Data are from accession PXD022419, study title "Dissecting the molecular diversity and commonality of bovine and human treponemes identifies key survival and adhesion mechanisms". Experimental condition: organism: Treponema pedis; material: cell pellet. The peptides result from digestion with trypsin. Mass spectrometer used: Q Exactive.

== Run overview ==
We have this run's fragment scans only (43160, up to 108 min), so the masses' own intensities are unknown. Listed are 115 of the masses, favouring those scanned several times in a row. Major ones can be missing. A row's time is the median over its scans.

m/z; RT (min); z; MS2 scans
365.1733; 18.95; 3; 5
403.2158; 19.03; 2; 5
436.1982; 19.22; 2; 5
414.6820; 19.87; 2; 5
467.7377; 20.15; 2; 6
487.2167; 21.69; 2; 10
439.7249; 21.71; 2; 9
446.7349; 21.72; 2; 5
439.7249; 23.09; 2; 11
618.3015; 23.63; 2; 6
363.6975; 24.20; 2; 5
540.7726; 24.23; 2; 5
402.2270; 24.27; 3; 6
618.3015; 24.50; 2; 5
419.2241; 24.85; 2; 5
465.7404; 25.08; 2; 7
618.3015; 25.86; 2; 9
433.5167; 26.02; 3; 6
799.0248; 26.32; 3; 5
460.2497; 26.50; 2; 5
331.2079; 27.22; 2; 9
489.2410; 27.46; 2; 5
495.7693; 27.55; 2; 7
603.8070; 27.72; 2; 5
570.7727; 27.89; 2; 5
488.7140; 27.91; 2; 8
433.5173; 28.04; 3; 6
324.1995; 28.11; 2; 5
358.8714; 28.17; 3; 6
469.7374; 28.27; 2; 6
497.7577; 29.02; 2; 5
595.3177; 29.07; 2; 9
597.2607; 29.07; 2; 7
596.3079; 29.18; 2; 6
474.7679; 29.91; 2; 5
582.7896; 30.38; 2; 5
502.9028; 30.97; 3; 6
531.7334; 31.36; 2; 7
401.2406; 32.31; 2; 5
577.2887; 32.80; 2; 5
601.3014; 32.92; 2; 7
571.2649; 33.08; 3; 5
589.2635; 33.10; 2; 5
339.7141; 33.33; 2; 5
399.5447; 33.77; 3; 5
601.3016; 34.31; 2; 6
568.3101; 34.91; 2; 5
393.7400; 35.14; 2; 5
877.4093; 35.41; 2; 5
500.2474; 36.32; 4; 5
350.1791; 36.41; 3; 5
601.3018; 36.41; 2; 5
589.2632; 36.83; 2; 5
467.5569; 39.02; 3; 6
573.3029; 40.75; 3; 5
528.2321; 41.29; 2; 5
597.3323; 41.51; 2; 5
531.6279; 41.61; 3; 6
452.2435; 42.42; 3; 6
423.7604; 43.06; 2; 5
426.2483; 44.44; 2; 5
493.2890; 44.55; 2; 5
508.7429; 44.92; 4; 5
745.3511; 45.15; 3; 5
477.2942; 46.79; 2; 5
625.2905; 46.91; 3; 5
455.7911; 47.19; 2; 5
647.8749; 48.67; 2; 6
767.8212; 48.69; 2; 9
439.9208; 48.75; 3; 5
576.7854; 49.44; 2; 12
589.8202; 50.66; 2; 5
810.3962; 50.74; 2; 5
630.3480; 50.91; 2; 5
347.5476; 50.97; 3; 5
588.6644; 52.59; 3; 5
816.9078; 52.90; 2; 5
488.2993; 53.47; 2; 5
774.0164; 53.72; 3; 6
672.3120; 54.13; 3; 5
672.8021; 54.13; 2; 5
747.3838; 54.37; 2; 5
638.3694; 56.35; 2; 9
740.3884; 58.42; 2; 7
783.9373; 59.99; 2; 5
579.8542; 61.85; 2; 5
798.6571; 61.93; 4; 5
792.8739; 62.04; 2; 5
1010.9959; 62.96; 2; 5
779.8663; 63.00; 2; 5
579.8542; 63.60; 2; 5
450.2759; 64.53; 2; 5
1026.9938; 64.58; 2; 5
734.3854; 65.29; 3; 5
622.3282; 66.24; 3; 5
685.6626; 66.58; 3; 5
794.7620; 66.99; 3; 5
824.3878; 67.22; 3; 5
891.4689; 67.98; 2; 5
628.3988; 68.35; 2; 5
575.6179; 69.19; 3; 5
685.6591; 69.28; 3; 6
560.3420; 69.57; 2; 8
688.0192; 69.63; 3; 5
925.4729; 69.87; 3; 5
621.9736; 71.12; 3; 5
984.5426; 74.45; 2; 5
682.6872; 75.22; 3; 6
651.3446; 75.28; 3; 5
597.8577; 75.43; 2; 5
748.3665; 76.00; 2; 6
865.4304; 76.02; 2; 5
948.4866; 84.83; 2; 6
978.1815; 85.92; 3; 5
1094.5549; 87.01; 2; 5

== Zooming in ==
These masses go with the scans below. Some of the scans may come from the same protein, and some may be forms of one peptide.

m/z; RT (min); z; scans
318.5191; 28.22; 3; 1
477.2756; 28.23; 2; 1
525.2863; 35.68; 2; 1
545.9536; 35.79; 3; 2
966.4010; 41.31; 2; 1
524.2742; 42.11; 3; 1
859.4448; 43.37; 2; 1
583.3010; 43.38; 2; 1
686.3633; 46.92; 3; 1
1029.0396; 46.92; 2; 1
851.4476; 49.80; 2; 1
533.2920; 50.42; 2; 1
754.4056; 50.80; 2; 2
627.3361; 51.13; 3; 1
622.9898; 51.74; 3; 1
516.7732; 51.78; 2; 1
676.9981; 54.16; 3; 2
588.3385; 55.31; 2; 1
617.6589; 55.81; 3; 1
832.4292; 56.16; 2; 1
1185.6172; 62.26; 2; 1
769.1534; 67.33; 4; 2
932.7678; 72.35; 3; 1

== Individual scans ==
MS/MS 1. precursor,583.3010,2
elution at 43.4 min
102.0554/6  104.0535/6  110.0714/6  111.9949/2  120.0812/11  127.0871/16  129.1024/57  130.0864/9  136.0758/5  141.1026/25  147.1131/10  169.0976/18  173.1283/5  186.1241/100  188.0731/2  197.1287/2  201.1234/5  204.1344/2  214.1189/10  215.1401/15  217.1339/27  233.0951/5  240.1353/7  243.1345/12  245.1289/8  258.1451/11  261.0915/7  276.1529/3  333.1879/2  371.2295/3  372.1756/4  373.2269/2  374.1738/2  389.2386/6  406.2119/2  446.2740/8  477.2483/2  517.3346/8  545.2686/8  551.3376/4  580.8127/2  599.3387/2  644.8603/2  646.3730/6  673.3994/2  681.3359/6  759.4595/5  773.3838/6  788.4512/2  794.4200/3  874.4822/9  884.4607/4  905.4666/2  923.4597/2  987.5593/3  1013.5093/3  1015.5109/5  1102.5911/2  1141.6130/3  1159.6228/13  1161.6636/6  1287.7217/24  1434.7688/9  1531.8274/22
Best candidate: LEEIGFAMQK - near certain, 99%
Protein: NADH dehydrogenase (Quinone) (TPE_0918, S6A890, Treponema pedis)
Assigned peaks: 102.06 = immonium E, 104.05 = immonium M, 120.08 = immonium F, 129.10 = y1-H2O, 130.09 = y1-NH3, 147.11 = y1, 215.14 = a2, 243.13 = b2, 258.15 = y2-NH3, 372.18 = b3, 406.21 = y3, 477.25 = y4, 681.34 = y6, 794.42 = y7, 923.46 = y8

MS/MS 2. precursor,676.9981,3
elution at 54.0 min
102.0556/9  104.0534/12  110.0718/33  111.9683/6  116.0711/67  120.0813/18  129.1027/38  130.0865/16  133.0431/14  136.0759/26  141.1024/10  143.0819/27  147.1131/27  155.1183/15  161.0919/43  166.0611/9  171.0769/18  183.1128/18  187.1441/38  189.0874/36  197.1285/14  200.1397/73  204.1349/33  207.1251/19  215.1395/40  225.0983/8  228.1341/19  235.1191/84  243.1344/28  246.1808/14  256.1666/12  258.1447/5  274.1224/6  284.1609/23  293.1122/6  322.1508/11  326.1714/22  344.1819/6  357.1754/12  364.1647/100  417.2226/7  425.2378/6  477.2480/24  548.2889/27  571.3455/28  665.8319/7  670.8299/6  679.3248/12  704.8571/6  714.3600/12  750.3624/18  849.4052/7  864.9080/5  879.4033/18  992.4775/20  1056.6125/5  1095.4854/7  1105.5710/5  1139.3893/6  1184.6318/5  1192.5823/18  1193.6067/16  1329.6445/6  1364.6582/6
Best candidate: STIEGDPHSIIEAMAIC(cam)GK - near certain, 99%
Protein: NADH dehydrogenase (Quinone) (TPE_0918, S6A890, Treponema pedis)
Assigned peaks: 102.06 = immonium E, 104.05 = immonium M, 110.07 = immonium H, 129.10 = y1-H2O, 130.09 = y1-NH3, 133.04 = immonium C(cam), 147.11 = y1, 161.09 = a2, 171.08 = b2-H2O, 189.09 = b2, 204.13 = y2, 274.12 = internal AMA, 284.16 = b3-H2O, 322.15 = internal PHS, 326.17 = internal TIE-H2O, 344.18 = internal TIE, 364.16 = y3, 477.25 = y4, 548.29 = y5, 679.32 = y6, 704.86 = y13-H2O^2, 750.36 = y7, 879.40 = y8, 992.48 = y9, 1105.57 = y10, 1329.64 = y12

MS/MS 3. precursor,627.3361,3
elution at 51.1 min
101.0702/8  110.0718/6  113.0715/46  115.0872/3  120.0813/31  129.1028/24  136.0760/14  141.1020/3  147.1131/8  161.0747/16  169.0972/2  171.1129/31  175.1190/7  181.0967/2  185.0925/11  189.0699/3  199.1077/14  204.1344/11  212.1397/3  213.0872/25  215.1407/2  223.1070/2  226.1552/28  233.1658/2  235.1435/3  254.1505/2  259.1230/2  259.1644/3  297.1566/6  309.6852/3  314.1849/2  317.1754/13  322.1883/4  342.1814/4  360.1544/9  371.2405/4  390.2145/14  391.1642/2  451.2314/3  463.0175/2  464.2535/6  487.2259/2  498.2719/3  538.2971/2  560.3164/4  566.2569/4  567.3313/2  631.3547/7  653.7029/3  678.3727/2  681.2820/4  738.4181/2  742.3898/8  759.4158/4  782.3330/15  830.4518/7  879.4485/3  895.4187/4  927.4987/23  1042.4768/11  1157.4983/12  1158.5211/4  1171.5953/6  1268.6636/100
Best candidate: GMPTPKPPFPAQAGLWGK - near certain, 99%
Protein: NADH dehydrogenase (Quinone) (TPE_0918, S6A890, Treponema pedis)
Assigned peaks: 101.07 = immonium Q, 120.08 = immonium F, 129.10 = y1-H2O, 147.11 = y1, 161.07 = a2, 189.07 = b2, 204.13 = y2, 297.16 = internal PAQ, 342.18 = internal PPF, 390.21 = y3, 464.25 = y9^2, 538.30 = internal PAQAGL, 560.32 = y5, 567.33 = internal PKPPF, 631.35 = y6, 742.39 = y7-NH3, 759.42 = y7, 830.45 = y8, 927.50 = y9, 1268.66 = y12

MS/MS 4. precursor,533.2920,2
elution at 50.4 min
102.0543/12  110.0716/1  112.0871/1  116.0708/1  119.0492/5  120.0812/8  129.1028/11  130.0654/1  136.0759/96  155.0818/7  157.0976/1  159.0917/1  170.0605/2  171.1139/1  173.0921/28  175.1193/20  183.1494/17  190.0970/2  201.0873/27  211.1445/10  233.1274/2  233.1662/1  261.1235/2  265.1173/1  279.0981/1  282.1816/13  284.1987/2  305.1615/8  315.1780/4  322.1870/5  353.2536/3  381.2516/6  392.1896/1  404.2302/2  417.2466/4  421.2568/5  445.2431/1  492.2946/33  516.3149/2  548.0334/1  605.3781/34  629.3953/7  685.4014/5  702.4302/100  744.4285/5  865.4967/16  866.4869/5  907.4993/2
Best candidate: AEYPLAVFR - near certain, 99%
Protein: NADH dehydrogenase (Quinone) (TPE_0918, S6A890, Treponema pedis)
Assigned peaks: 102.05 = immonium E, 112.09 = immonium R-NH3, 120.08 = immonium F, 136.08 = immonium Y, 171.11 = internal AV, 173.09 = a2, 175.12 = y1, 183.15 = internal PL-CO, 201.09 = b2, 211.14 = internal PL, 233.13 = internal YP-CO, 261.12 = internal YP, 282.18 = internal PLA, 284.20 = internal LAV, 305.16 = y2-NH3, 322.19 = y2, 381.25 = internal PLAV, 404.23 = y3-NH3, 421.26 = y3, 445.24 = internal YPLA, 492.29 = y4, 605.38 = y5, 685.40 = y6-NH3, 702.43 = y6, 865.50 = y7
Another precursor seems to contribute: GVYDLVLER/2 at m/z 532.29, with 157.10 = b2, 417.25 = y3, 516.31 = y4, 629.40 = y5, 744.43 = y6

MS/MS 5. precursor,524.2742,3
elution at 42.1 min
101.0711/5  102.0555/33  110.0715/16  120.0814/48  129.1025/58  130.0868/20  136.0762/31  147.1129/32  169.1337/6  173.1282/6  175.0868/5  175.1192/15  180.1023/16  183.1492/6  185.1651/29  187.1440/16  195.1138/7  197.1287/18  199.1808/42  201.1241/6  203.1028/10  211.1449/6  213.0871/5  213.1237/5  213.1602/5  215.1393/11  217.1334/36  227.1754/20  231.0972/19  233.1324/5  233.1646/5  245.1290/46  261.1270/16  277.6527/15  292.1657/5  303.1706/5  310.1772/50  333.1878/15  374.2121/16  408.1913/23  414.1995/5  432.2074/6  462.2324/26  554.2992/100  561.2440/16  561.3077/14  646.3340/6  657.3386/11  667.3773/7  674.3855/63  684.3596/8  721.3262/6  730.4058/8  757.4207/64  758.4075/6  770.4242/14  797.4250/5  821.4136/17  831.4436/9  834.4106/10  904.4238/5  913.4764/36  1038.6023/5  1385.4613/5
Best candidate: KSSEEITEIPFYK - near certain, 99%
Protein: NADH dehydrogenase (Quinone) (TPE_0918, S6A890, Treponema pedis)
Assigned peaks: 102.06 = immonium E, 120.08 = immonium F, 129.10 = y1-H2O, 130.09 = y1-NH3, 136.08 = immonium Y, 147.11 = y1, 277.65 = y4^2, 292.17 = y2-H2O, 303.17 = b3, 310.18 = y2, 408.19 = internal PFY, 414.20 = b4-H2O, 432.21 = b4, 554.30 = y4, 561.24 = b5, 561.31 = y9-H2O^2, 667.38 = y5, 904.42 = b8
Another precursor seems to contribute: LLM(ox)LVESAR/2 at m/z 524.30, with 175.12 = y1, 227.18 = b2, 333.19 = y3, 374.21 = b3, 462.23 = y4, 674.39 = y6, 821.41 = y7

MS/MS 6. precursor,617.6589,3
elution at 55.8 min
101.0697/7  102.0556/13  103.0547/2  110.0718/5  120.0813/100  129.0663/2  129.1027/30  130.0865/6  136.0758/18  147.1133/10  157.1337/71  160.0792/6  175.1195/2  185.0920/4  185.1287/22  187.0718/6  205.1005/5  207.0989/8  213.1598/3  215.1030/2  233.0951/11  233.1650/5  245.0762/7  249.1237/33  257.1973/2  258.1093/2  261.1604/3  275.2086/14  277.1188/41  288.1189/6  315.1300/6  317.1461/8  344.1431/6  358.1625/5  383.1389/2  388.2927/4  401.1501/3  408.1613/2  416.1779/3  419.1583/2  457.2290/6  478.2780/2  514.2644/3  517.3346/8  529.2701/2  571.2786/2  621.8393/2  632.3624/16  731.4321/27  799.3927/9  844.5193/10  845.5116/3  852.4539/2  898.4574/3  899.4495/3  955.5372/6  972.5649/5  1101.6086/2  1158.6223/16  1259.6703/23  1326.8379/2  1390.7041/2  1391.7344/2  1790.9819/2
Best candidate: ALFEMTGEQIVDEIKK - near certain, 99%
Protein: NADH dehydrogenase (Quinone) (TPE_0918, S6A890, Treponema pedis)
Assigned peaks: 101.07 = immonium Q, 102.06 = immonium E, 120.08 = immonium F, 129.10 = y1-H2O, 130.09 = y1-NH3, 147.11 = y1, 157.13 = a2, 185.13 = b2, 187.07 = internal GE, 205.10 = internal MT-CO, 213.16 = internal IV, 215.10 = internal VD, 233.10 = internal MT, 233.17 = internal LF-CO, 245.08 = internal DE, 249.12 = internal FE-CO, 257.20 = y2-H2O, 258.11 = internal EQ, 261.16 = internal LF, 275.21 = y2, 277.12 = internal FE, 288.12 = internal TGE, 315.13 = internal GEQ, 344.14 = internal VDE, 358.16 = internal DEI, 388.29 = y3, 408.16 = internal FEM, 416.18 = internal TGEQ, 419.16 = internal EMTG, 457.23 = internal IVDE, 478.28 = y8-NH3^2, 517.33 = y4, 621.84 = y11-NH3^2, 632.36 = y5, 731.43 = y6, 844.52 = y7, 955.54 = y8-NH3, 972.56 = y8, 1101.61 = y9, 1158.62 = y10, 1259.67 = y11

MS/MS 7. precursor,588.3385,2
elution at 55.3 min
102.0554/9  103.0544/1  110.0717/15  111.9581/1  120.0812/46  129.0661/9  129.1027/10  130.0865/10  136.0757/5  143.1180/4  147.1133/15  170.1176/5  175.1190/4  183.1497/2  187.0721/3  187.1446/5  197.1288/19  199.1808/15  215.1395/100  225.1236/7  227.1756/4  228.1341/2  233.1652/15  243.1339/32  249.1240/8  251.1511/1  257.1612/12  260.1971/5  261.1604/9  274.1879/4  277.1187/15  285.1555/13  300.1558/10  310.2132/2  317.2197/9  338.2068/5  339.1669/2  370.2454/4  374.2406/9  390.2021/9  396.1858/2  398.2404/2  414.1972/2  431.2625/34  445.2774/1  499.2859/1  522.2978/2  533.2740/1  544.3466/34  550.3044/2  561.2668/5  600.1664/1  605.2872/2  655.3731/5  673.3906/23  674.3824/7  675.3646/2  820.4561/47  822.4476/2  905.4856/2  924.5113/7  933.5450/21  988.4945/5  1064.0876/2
Best candidate: EIIFEIGGGIK - near certain, 99%
Protein: NADH dehydrogenase (Quinone) (TPE_0918, S6A890, Treponema pedis)
Assigned peaks: 102.06 = a1, 120.08 = immonium F, 129.10 = y1-H2O, 130.09 = y1-NH3, 147.11 = y1, 199.18 = internal II-CO, 215.14 = a2, 225.12 = b2-H2O, 227.18 = internal II, 228.13 = internal IGG, 233.17 = internal IF-CO, 243.13 = b2, 249.12 = internal FE-CO, 260.20 = y2, 261.16 = internal IF, 277.12 = internal FE, 285.16 = internal IGGG, 300.16 = internal EIG, 317.22 = y3, 338.21 = b3-H2O, 374.24 = y4, 390.20 = internal IFE, 431.26 = y5, 544.35 = y6, 655.37 = y7-H2O, 673.39 = y7, 820.46 = y8, 933.55 = y9

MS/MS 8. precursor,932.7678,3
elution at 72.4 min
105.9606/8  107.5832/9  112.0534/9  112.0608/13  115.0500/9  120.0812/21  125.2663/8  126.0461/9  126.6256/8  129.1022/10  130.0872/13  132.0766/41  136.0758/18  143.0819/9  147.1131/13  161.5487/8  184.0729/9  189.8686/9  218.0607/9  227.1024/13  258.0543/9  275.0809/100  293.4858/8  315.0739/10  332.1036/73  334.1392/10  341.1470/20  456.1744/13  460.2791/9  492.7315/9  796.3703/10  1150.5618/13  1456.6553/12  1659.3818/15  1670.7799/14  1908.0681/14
Best candidate: NC(cam)GLIDPENIEDYIAHDGYFALEK - very likely, 90%
Protein: NADH dehydrogenase (Quinone) (TPE_0918, S6A890, Treponema pedis)
Assigned peaks: 120.08 = immonium F, 129.10 = y1-H2O, 130.09 = y1-NH3, 136.08 = immonium Y, 147.11 = y1, 218.06 = internal C(cam)G, 227.10 = internal PE, 258.05 = b2-NH3, 275.08 = b2, 315.07 = b3-NH3, 332.10 = b3, 341.15 = internal PEN, 456.17 = internal DPEN, 460.28 = y4, 1150.56 = y10, 1670.78 = y14

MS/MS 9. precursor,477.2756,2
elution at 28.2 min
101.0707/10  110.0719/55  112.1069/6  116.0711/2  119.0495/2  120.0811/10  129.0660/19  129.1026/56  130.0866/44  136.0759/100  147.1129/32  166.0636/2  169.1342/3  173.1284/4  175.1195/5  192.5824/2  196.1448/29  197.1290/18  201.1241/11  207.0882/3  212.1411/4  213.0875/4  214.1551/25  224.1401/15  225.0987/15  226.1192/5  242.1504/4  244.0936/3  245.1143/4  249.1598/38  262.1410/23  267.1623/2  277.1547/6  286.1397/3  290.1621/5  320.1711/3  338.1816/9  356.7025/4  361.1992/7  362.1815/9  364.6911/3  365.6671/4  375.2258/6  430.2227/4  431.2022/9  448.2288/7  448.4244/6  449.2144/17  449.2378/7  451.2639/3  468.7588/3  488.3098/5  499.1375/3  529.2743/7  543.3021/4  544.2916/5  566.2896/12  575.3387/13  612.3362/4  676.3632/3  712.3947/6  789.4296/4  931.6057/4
Best candidate: QIHSILDK - near certain, 99%
Protein: NADH dehydrogenase (Quinone) (TPE_0918, S6A890, Treponema pedis)
Assigned peaks: 101.07 = a1, 110.07 = immonium H, 129.10 = y1-H2O, 130.09 = y1-NH3, 147.11 = y1, 173.13 = internal SI-CO, 201.12 = internal SI, 207.09 = internal HS-H2O, 214.16 = a2, 224.14 = b2-H2O, 225.10 = internal HS, 242.15 = b2, 245.11 = y2-NH3, 262.14 = y2, 290.16 = b5^2, 320.17 = internal IHS-H2O, 338.18 = internal IHS, 356.70 = y6^2, 361.20 = b3-H2O, 362.18 = b3-NH3, 375.23 = y3, 448.23 = b4-H2O, 449.21 = b4-NH3, 451.26 = internal IHSI, 468.76 = parent-NH3^2, 488.31 = y4, 575.34 = y5, 712.39 = y6, 789.43 = b7-H2O

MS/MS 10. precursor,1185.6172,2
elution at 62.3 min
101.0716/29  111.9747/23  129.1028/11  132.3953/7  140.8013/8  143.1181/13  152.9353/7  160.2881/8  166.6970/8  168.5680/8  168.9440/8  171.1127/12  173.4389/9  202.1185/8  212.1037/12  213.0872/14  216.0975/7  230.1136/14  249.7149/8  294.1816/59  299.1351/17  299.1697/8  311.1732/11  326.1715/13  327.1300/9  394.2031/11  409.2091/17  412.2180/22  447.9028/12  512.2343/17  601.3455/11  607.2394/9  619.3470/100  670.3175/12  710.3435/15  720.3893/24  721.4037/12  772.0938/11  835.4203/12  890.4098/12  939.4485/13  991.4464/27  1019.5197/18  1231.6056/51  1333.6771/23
Best candidate: AVQTGGPSGGIITPDALDTPIDFK - very likely, 90%
Protein: NADH dehydrogenase (Quinone) (TPE_0918, S6A890, Treponema pedis)
Assigned peaks: 101.07 = immonium Q, 129.10 = y1-H2O, 143.12 = a2, 171.11 = b2, 202.12 = internal QT-CO, 212.10 = internal GGP, 213.09 = internal PD, 216.10 = internal TGG, 230.11 = internal QT, 294.18 = y2, 299.14 = internal GGPS, 299.17 = b3, 326.17 = internal PID, 409.21 = y3, 412.22 = internal PSGGI, 512.23 = internal PDALD, 619.35 = y5, 720.39 = y6, 835.42 = y7, 1231.61 = y11, 1333.68 = b15-H2O

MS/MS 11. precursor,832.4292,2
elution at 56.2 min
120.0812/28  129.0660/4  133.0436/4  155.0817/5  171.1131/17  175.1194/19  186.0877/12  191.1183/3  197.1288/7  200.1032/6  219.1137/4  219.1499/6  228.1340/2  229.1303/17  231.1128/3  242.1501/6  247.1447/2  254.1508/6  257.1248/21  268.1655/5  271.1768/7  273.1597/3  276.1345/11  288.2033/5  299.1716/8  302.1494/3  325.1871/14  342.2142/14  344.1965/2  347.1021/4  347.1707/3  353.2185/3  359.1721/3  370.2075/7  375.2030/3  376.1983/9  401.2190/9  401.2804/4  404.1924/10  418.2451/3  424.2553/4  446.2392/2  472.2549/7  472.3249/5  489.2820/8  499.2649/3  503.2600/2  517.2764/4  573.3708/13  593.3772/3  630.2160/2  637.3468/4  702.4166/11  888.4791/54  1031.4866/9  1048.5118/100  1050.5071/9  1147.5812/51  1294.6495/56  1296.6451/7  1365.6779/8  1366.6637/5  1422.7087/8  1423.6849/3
Best candidate: LGAGAFVC(cam)GEETALLR - near certain, 99%
Protein: NADH dehydrogenase (Quinone) (TPE_0918, S6A890, Treponema pedis)
Assigned peaks: 120.08 = immonium F, 129.07 = internal GA, 133.04 = immonium C(cam), 171.11 = b2, 175.12 = y1, 186.09 = internal GAG, 191.12 = internal AF-CO, 200.10 = internal AGA, 219.11 = internal AF, 219.15 = internal FV-CO, 242.15 = b3, 247.14 = internal FV, 257.12 = internal GAGA, 271.18 = y2-NH3, 276.13 = internal GAF, 288.20 = y2, 299.17 = b4, 342.21 = a5, 347.10 = internal C(cam)GE, 347.17 = internal AGAF, 370.21 = b5, 375.20 = internal GAFV, 472.32 = y4, 489.28 = a6, 499.26 = b6-H2O, 517.28 = b6, 573.37 = y5, 702.42 = y6, 888.48 = y8, 1031.49 = y9-NH3, 1048.51 = y9, 1147.58 = y10, 1294.65 = y11, 1365.68 = y12, 1422.71 = y13

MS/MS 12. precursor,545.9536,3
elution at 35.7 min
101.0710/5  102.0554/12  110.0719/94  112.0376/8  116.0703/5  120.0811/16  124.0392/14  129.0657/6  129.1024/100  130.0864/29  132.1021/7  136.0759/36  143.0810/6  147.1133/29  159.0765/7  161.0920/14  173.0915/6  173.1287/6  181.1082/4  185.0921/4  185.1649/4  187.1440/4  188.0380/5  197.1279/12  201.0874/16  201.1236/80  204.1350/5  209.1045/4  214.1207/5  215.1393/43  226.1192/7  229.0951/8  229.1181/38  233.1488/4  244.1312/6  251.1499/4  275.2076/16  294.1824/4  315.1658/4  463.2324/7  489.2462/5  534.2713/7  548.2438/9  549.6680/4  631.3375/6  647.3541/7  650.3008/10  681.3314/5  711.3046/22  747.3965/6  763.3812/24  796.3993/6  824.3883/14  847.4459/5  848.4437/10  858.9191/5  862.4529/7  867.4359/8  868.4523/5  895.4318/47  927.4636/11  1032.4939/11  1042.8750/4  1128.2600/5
Best candidate: FRDEYIAHITDKK - near certain, 98%
Protein: NADH dehydrogenase (Quinone) (TPE_0918, S6A890, Treponema pedis)
Assigned peaks: 102.06 = immonium E, 110.07 = immonium H, 120.08 = immonium F, 129.10 = y1-H2O, 130.09 = y1-NH3, 136.08 = immonium Y, 147.11 = y1, 275.21 = y2, 548.24 = b4, 681.33 = b11^2, 711.30 = b5, 796.40 = a6, 824.39 = b6, 867.44 = a7, 895.43 = b7, 1032.49 = b8

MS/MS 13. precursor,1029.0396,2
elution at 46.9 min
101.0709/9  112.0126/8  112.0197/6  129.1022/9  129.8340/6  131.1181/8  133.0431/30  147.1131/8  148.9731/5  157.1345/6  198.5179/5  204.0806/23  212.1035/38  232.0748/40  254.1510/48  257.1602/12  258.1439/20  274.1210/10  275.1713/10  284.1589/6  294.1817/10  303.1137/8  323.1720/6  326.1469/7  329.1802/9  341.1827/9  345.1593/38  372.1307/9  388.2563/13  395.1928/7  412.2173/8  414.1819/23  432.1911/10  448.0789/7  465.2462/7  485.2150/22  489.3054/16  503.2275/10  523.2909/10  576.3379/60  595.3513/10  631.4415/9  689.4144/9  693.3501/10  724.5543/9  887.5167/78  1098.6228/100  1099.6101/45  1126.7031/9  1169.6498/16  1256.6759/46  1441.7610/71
Best candidate: ASLC(cam)ALGQSAPNPTLSTIQK - near certain, 99%
Protein: NADH dehydrogenase (Quinone) (TPE_0918, S6A890, Treponema pedis)
Assigned peaks: 101.07 = immonium Q, 129.10 = y1-H2O, 133.04 = immonium C(cam), 147.11 = y1, 204.08 = internal C(cam)A-CO, 212.10 = internal PN, 232.07 = internal C(cam)A, 254.15 = b3-H2O, 257.16 = y2-H2O, 258.14 = y2-NH3, 274.12 = internal LC(cam), 275.17 = y2, 345.16 = internal LC(cam)A, 388.26 = y3, 414.18 = b4-H2O, 432.19 = b4, 485.22 = b5-H2O, 489.31 = y4, 503.23 = b5, 523.29 = internal PNPTL, 576.34 = y5, 689.41 = y6, 887.52 = y8, 1098.62 = y10, 1169.65 = y11, 1256.68 = y12, 1441.76 = y14

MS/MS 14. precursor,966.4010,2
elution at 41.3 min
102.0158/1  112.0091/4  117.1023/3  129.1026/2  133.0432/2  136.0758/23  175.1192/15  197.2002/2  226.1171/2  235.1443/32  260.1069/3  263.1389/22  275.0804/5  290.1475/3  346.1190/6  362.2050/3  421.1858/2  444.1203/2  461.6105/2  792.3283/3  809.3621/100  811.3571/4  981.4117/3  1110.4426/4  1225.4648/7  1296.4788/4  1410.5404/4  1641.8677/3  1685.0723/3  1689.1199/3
Best candidate: YVVC(cam)NADEGDPGAYMDR - near certain, 99%
Protein: NADH dehydrogenase (Quinone) (TPE_0918, S6A890, Treponema pedis)
Assigned peaks: 133.04 = immonium C(cam), 136.08 = immonium Y, 175.12 = y1, 226.12 = internal PGA, 235.14 = a2, 260.11 = internal VC(cam), 263.14 = b2, 275.08 = internal C(cam)N, 290.15 = y2, 346.12 = internal C(cam)NA, 362.21 = b3, 421.19 = y3, 792.33 = y7-NH3, 809.36 = y7, 981.41 = y9, 1110.44 = y10, 1225.46 = y11, 1410.54 = y13

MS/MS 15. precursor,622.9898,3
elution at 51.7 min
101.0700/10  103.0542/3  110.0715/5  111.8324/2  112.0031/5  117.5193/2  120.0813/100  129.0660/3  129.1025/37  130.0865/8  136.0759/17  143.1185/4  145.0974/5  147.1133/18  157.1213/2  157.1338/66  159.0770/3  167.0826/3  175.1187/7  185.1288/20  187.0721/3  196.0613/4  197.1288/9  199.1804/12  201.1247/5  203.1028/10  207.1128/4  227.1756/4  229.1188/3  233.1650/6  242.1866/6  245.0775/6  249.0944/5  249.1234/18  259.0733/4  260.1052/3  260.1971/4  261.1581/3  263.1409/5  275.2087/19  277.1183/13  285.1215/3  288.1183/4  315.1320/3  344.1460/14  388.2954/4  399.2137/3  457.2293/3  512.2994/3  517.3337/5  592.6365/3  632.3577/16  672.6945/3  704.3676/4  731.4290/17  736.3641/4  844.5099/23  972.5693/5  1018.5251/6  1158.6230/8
Compared with scan 6, this peptide measures about 15.99 Da heavier. Shared peaks include scan 6's y2, y3, y4, y5, y6, y7, y8 and y10.
Best candidate: ALFEM(ox)TGEQIVDEIKK - near certain, 99%
Protein: NADH dehydrogenase (Quinone) (TPE_0918, S6A890, Treponema pedis)
Assigned peaks: 101.07 = immonium Q, 120.08 = immonium F, 129.10 = y1-H2O, 130.09 = y1-NH3, 147.11 = y1, 157.13 = a2, 159.08 = internal TG, 185.13 = b2, 187.07 = internal GE, 233.17 = internal LF-CO, 242.19 = internal IK, 245.08 = internal DE, 249.12 = internal FE-CO, 261.16 = internal LF, 275.21 = y2, 277.12 = internal FE, 288.12 = internal TGE, 315.13 = internal GEQ, 344.15 = internal VDE, 388.30 = y3, 457.23 = internal IVDE, 517.33 = y4, 632.36 = y5, 731.43 = y6, 844.51 = y7, 972.57 = y8, 1158.62 = y10

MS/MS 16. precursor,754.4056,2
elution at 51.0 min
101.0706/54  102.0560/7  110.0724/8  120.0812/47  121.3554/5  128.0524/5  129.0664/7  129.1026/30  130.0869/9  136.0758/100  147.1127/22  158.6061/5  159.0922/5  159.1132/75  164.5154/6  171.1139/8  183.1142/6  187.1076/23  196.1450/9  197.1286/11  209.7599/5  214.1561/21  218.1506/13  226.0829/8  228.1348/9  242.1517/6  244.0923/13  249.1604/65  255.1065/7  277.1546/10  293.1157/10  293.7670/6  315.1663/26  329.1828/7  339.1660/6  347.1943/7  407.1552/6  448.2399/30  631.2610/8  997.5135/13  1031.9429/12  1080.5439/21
Best candidate: SVQIYENLITEAK - near certain, 99%
Protein: NADH dehydrogenase (Quinone) (TPE_0918, S6A890, Treponema pedis)
Assigned peaks: 101.07 = immonium Q, 102.06 = immonium E, 129.10 = y1-H2O, 130.09 = y1-NH3, 136.08 = immonium Y, 147.11 = y1, 159.11 = a2, 187.11 = b2, 214.16 = internal QI-CO, 218.15 = y2, 226.08 = internal EN-H2O, 228.13 = internal VQ, 242.15 = internal QI, 244.09 = internal EN, 249.16 = internal IY-CO, 277.15 = internal IY, 293.12 = internal YE, 315.17 = b3, 329.18 = y3-H2O, 347.19 = y3, 407.16 = internal YEN, 448.24 = y4

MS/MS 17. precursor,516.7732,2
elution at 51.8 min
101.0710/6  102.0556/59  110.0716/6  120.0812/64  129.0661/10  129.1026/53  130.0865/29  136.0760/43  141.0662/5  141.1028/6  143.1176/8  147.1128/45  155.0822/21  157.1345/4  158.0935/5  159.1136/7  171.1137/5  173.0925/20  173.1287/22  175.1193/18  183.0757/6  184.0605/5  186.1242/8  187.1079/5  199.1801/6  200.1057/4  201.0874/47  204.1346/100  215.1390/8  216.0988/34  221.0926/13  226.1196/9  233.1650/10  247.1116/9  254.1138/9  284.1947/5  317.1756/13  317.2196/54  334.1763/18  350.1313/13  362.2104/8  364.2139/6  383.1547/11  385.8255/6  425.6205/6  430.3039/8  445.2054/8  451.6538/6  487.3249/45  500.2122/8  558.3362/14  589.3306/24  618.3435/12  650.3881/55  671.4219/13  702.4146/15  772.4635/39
Best candidate: (pyro)-QAAEYGLLGK - near certain, 99%
Protein: NADH dehydrogenase (Quinone) (TPE_0918, S6A890, Treponema pedis)
Assigned peaks: 101.07 = immonium Q, 102.06 = immonium E, 129.10 = y1-H2O, 130.09 = y1-NH3, 136.08 = immonium Y, 143.12 = internal GL-CO, 147.11 = y1, 155.08 = a2, 171.11 = internal GL, 173.09 = internal AE-CO, 183.08 = b2, 186.12 = y2-H2O, 187.11 = y2-NH3, 201.09 = internal AE, 204.13 = y2, 221.09 = internal YG, 226.12 = a3, 254.11 = b3, 284.19 = internal GLL, 317.22 = y3, 334.18 = internal YGL, 383.15 = b4, 430.30 = y4, 487.32 = y5, 650.39 = y6
Another precursor seems to contribute: IFTLAQALR/2 at m/z 516.82, with 175.12 = y1, 362.21 = b3, 558.34 = y5, 671.42 = y6, 772.46 = y7

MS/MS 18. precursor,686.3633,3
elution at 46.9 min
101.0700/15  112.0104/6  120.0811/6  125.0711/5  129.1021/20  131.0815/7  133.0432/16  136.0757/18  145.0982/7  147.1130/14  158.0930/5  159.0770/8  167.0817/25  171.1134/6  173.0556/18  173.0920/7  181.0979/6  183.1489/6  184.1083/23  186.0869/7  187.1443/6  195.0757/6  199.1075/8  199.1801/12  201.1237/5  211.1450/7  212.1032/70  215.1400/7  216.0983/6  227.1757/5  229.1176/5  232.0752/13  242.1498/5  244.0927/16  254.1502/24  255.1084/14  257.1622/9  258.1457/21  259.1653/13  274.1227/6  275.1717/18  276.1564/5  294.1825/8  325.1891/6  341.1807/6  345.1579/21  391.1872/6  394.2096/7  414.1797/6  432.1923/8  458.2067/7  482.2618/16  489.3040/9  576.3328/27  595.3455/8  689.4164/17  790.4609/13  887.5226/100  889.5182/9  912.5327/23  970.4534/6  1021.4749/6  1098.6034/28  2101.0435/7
Same neutral mass as scan 13, in a different charge state and at about the same time. Shared peaks include scan 13's b4, y1, y2, y4, y5, y6, y8 and y10.
Best candidate: ASLC(cam)ALGQSAPNPTLSTIQK - near certain, 99%
Protein: NADH dehydrogenase (Quinone) (TPE_0918, S6A890, Treponema pedis)
Assigned peaks: 101.07 = immonium Q, 129.10 = y1-H2O, 131.08 = a2, 133.04 = immonium C(cam), 147.11 = y1, 159.08 = b2, 242.15 = internal ALG, 254.15 = b3-H2O, 257.16 = y2-H2O, 258.15 = y2-NH3, 275.17 = y2, 345.16 = internal LC(cam)A, 414.18 = b4-H2O, 432.19 = b4, 489.30 = y4, 576.33 = y5, 689.42 = y6, 790.46 = y7, 887.52 = y8, 1098.60 = y10

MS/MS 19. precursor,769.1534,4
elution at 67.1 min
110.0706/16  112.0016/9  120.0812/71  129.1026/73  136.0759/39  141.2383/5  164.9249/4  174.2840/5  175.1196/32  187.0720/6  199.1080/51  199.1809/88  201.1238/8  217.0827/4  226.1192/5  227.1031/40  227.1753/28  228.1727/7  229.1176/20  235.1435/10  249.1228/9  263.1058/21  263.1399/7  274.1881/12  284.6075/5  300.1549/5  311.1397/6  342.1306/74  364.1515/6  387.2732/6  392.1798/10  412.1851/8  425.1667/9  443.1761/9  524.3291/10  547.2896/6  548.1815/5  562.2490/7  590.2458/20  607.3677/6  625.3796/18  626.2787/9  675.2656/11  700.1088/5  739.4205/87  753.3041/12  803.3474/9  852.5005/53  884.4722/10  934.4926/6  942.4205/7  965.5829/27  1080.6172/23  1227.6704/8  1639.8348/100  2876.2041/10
Best candidate: ILPEDTFYVEVKPEDAFDIINTHIVR - near certain, 99%
Protein: NADH dehydrogenase (Quinone) (TPE_0918, S6A890, Treponema pedis)
Assigned peaks: 110.07 = immonium H, 120.08 = immonium F, 136.08 = immonium Y, 175.12 = y1, 187.07 = internal DA, 199.11 = internal PE-CO, 199.18 = a2, 201.12 = internal VE-CO, 217.08 = internal DT, 227.10 = internal PE, 227.18 = b2, 228.17 = internal VK, 229.12 = internal VE, 235.14 = internal YV-CO, 249.12 = internal TF, 263.14 = internal YV, 274.19 = y2, 311.14 = internal FY, 342.13 = internal PED, 364.15 = internal DTF, 387.27 = y3, 392.18 = internal YVE, 412.19 = internal TFY, 443.18 = internal PEDT, 524.33 = y4, 547.29 = y14^3, 590.25 = internal PEDTF, 607.37 = y5-H2O, 625.38 = y5, 675.27 = internal PEDAFD, 739.42 = y6, 753.30 = internal PEDTFY, 852.50 = y7, 884.47 = y15^2, 965.58 = y8, 1080.62 = y9, 1227.67 = y10, 1639.83 = y14

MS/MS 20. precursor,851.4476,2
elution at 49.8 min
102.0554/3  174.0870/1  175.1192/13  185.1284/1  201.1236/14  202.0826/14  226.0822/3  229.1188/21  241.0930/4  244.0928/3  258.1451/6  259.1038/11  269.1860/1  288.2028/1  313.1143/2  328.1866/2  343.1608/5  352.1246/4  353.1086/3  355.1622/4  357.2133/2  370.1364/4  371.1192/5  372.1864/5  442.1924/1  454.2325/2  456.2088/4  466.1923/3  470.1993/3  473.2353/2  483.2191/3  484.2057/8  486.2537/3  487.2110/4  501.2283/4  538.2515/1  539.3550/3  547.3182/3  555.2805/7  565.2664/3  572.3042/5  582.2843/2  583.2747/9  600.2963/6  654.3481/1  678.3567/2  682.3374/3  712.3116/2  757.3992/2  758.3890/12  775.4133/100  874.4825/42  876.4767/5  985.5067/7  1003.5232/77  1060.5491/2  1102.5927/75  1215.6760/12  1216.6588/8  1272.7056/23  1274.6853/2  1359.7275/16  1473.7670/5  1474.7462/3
Best candidate: VENSGLVEVPMGTTLR - near certain, 99%
Protein: NADH dehydrogenase (Quinone) (TPE_0918, S6A890, Treponema pedis)
Assigned peaks: 102.06 = immonium E, 174.09 = internal NS-CO, 175.12 = y1, 201.12 = a2, 202.08 = internal NS, 226.08 = internal EN-H2O, 229.12 = b2, 241.09 = internal NSG-H2O, 244.09 = internal EN, 258.15 = internal SGL, 259.10 = internal NSG, 288.20 = y2, 328.19 = internal VEV, 343.16 = b3, 357.21 = internal SGLV, 372.19 = internal NSGL, 487.21 = b5, 547.32 = y5, 572.30 = a6, 582.28 = b6-H2O, 583.27 = b6-NH3, 600.30 = b6, 678.36 = y6, 682.34 = b7-NH3, 757.40 = y7-H2O, 758.39 = y7-NH3, 775.41 = y7, 874.48 = y8, 985.51 = y9-H2O, 1003.52 = y9, 1102.59 = y10, 1215.68 = y11, 1272.71 = y12, 1359.73 = y13, 1473.77 = y14

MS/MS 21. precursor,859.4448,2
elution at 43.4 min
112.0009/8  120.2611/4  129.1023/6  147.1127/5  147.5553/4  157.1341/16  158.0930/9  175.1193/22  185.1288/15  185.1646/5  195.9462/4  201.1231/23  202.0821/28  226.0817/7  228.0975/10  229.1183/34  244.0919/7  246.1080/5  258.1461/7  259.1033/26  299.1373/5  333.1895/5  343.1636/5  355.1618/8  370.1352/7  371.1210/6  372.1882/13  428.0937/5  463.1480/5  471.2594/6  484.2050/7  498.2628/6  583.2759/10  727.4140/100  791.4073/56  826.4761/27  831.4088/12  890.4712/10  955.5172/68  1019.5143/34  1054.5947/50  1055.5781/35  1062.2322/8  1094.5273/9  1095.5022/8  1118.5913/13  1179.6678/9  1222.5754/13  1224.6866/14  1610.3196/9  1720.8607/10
Compared with scan 20, the neutral mass is about 15.99 Da heavier. The peaks in common include scan 20's b2, b3 and y1. Shifted by that mass: scan 20's y7 to 791.41, y8 to 890.47, y9 to 1019.51, y10 to 1118.59.
Best candidate: VENSGLVEVPM(ox)GTTLR - very likely, 90%
Protein: NADH dehydrogenase (Quinone) (TPE_0918, S6A890, Treponema pedis)
Assigned peaks: 158.09 = y1-NH3, 175.12 = y1, 201.12 = a2, 229.12 = b2, 258.15 = internal SGL, 259.10 = internal NSG, 343.16 = b3, 372.19 = internal NSGL, 583.28 = b6-NH3, 727.41 = y7-CH4SO, 791.41 = y7, 826.48 = y8-CH4SO, 890.47 = y8, 955.52 = y9-CH4SO, 1019.51 = y9, 1054.59 = y10-CH4SO, 1118.59 = y10, 1224.69 = y12-CH4SO

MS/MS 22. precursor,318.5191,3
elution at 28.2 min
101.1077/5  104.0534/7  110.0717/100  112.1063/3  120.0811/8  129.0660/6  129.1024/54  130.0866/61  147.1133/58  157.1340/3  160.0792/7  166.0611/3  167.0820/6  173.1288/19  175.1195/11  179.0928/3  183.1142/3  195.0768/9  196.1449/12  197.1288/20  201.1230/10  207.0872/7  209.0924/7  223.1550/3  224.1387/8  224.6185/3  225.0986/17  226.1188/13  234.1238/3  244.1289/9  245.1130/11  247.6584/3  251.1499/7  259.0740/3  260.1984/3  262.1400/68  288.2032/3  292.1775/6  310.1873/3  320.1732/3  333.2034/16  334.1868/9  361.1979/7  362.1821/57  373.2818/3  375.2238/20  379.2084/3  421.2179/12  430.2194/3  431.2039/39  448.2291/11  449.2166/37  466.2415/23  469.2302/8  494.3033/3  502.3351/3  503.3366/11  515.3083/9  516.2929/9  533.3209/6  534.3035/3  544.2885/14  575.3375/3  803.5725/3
Same neutral mass as scan 9, in a different charge state and at about the same time. Shared peaks include that scan's y1, y2, y3 and y5.
Best candidate: QIHSILDK - near certain, 99%
Protein: NADH dehydrogenase (Quinone) (TPE_0918, S6A890, Treponema pedis)
Assigned peaks: 101.11 = immonium K, 110.07 = immonium H, 129.10 = y1-H2O, 130.09 = y1-NH3, 147.11 = y1, 173.13 = internal SI-CO, 183.11 = internal SI-H2O, 201.12 = internal SI, 207.09 = internal HS-H2O, 223.16 = internal IH-CO, 224.14 = b2-H2O, 224.62 = b4-H2O^2, 225.10 = internal HS, 244.13 = y2-H2O, 245.11 = y2-NH3, 251.15 = internal IH, 262.14 = y2, 361.20 = b3-H2O, 362.18 = b3-NH3, 375.22 = y3, 379.21 = b3, 448.23 = b4-H2O, 449.22 = b4-NH3, 466.24 = b4, 575.34 = y5

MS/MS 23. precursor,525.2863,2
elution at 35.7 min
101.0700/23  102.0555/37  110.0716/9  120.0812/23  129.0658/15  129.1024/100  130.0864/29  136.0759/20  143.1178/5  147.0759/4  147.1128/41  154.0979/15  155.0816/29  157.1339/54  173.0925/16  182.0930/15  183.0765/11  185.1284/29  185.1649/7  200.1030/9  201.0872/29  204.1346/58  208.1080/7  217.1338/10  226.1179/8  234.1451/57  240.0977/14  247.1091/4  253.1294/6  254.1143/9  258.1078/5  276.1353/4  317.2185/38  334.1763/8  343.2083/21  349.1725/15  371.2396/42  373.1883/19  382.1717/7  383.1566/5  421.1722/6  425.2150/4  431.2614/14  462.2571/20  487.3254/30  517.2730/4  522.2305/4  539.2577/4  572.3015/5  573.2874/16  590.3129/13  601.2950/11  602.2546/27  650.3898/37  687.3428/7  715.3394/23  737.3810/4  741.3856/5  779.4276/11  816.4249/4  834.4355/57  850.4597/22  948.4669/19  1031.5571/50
Compared with scan 17, the neutral mass is about 17.03 Da heavier. Recurring here: scan 17's y1, y2, y3, y5 and y6. Moved by the same mass: scan 17's b2 to 200.10.
Best candidate: QAAEYGLLGK - near certain, 99%
Protein: NADH dehydrogenase (Quinone) (TPE_0918, S6A890, Treponema pedis)
Assigned peaks: 101.07 = a1, 102.06 = immonium E, 129.10 = y1-H2O, 130.09 = y1-NH3, 136.08 = immonium Y, 147.11 = y1, 182.09 = b2-H2O, 183.08 = b2-NH3, 200.10 = b2, 204.13 = y2, 253.13 = b3-H2O, 254.11 = b3-NH3, 317.22 = y3, 334.18 = internal YGL, 382.17 = b4-H2O, 383.16 = b4-NH3, 421.17 = internal AEYG, 487.33 = y5, 602.25 = b6-H2O, 650.39 = y6, 715.34 = b7-H2O, 779.43 = y7, 850.46 = y8
Another precursor seems to contribute: LAEQGKNPFQLDSK/3 at m/z 525.61, with 185.13 = b2, 234.15 = y2, 349.17 = y3, 462.26 = y4, 590.31 = y5, 737.38 = y6, 741.39 = b7, 834.44 = y7

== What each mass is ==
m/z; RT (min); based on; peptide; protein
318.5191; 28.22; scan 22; QIHSILDK; NADH dehydrogenase (Quinone) (S6A890)
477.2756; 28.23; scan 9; QIHSILDK; NADH dehydrogenase (Quinone) (S6A890)
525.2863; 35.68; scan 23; QAAEYGLLGK; NADH dehydrogenase (Quinone) (S6A890)
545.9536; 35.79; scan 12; FRDEYIAHITDKK; NADH dehydrogenase (Quinone) (S6A890)
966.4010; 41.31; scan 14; YVVC(cam)NADEGDPGAYMDR; NADH dehydrogenase (Quinone) (S6A890)
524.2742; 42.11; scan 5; KSSEEITEIPFYK; NADH dehydrogenase (Quinone) (S6A890)
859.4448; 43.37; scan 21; VENSGLVEVPM(ox)GTTLR; NADH dehydrogenase (Quinone) (S6A890)
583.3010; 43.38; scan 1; LEEIGFAMQK; NADH dehydrogenase (Quinone) (S6A890)
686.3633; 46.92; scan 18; ASLC(cam)ALGQSAPNPTLSTIQK; NADH dehydrogenase (Quinone) (S6A890)
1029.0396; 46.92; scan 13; ASLC(cam)ALGQSAPNPTLSTIQK; NADH dehydrogenase (Quinone) (S6A890)
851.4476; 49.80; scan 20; VENSGLVEVPMGTTLR; NADH dehydrogenase (Quinone) (S6A890)
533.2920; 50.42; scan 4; AEYPLAVFR; NADH dehydrogenase (Quinone) (S6A890)
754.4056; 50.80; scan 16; SVQIYENLITEAK; NADH dehydrogenase (Quinone) (S6A890)
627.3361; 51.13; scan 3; GMPTPKPPFPAQAGLWGK; NADH dehydrogenase (Quinone) (S6A890)
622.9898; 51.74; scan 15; ALFEM(ox)TGEQIVDEIKK; NADH dehydrogenase (Quinone) (S6A890)
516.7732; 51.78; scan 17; (pyro)-QAAEYGLLGK; NADH dehydrogenase (Quinone) (S6A890)
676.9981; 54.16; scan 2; STIEGDPHSIIEAMAIC(cam)GK; NADH dehydrogenase (Quinone) (S6A890)
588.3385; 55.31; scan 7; EIIFEIGGGIK; NADH dehydrogenase (Quinone) (S6A890)
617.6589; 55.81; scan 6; ALFEMTGEQIVDEIKK; NADH dehydrogenase (Quinone) (S6A890)
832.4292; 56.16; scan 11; LGAGAFVC(cam)GEETALLR; NADH dehydrogenase (Quinone) (S6A890)
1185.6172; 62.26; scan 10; AVQTGGPSGGIITPDALDTPIDFK; NADH dehydrogenase (Quinone) (S6A890)
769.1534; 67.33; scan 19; ILPEDTFYVEVKPEDAFDIINTHIVR; NADH dehydrogenase (Quinone) (S6A890)
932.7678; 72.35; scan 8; NC(cam)GLIDPENIEDYIAHDGYFALEK; NADH dehydrogenase (Quinone) (S6A890)

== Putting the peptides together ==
- Scans 1, 2, 3, 4, 5, 6, 7, 8, 9, 10, 11, 12, 13, 14, 15, 16, 17, 18, 19, 20, 21, 22 and 23: 18 peptides of NADH dehydrogenase (Quinone) (TPE_0918, S6A890, Treponema pedis). These scans cover residues 13-25, 52-77, 91-103, 112-151, 180-215, 228-236, 243-252, 267-282, 289-306, 350-376, 383-406, 457-464 and 478-520 of its 586 residues.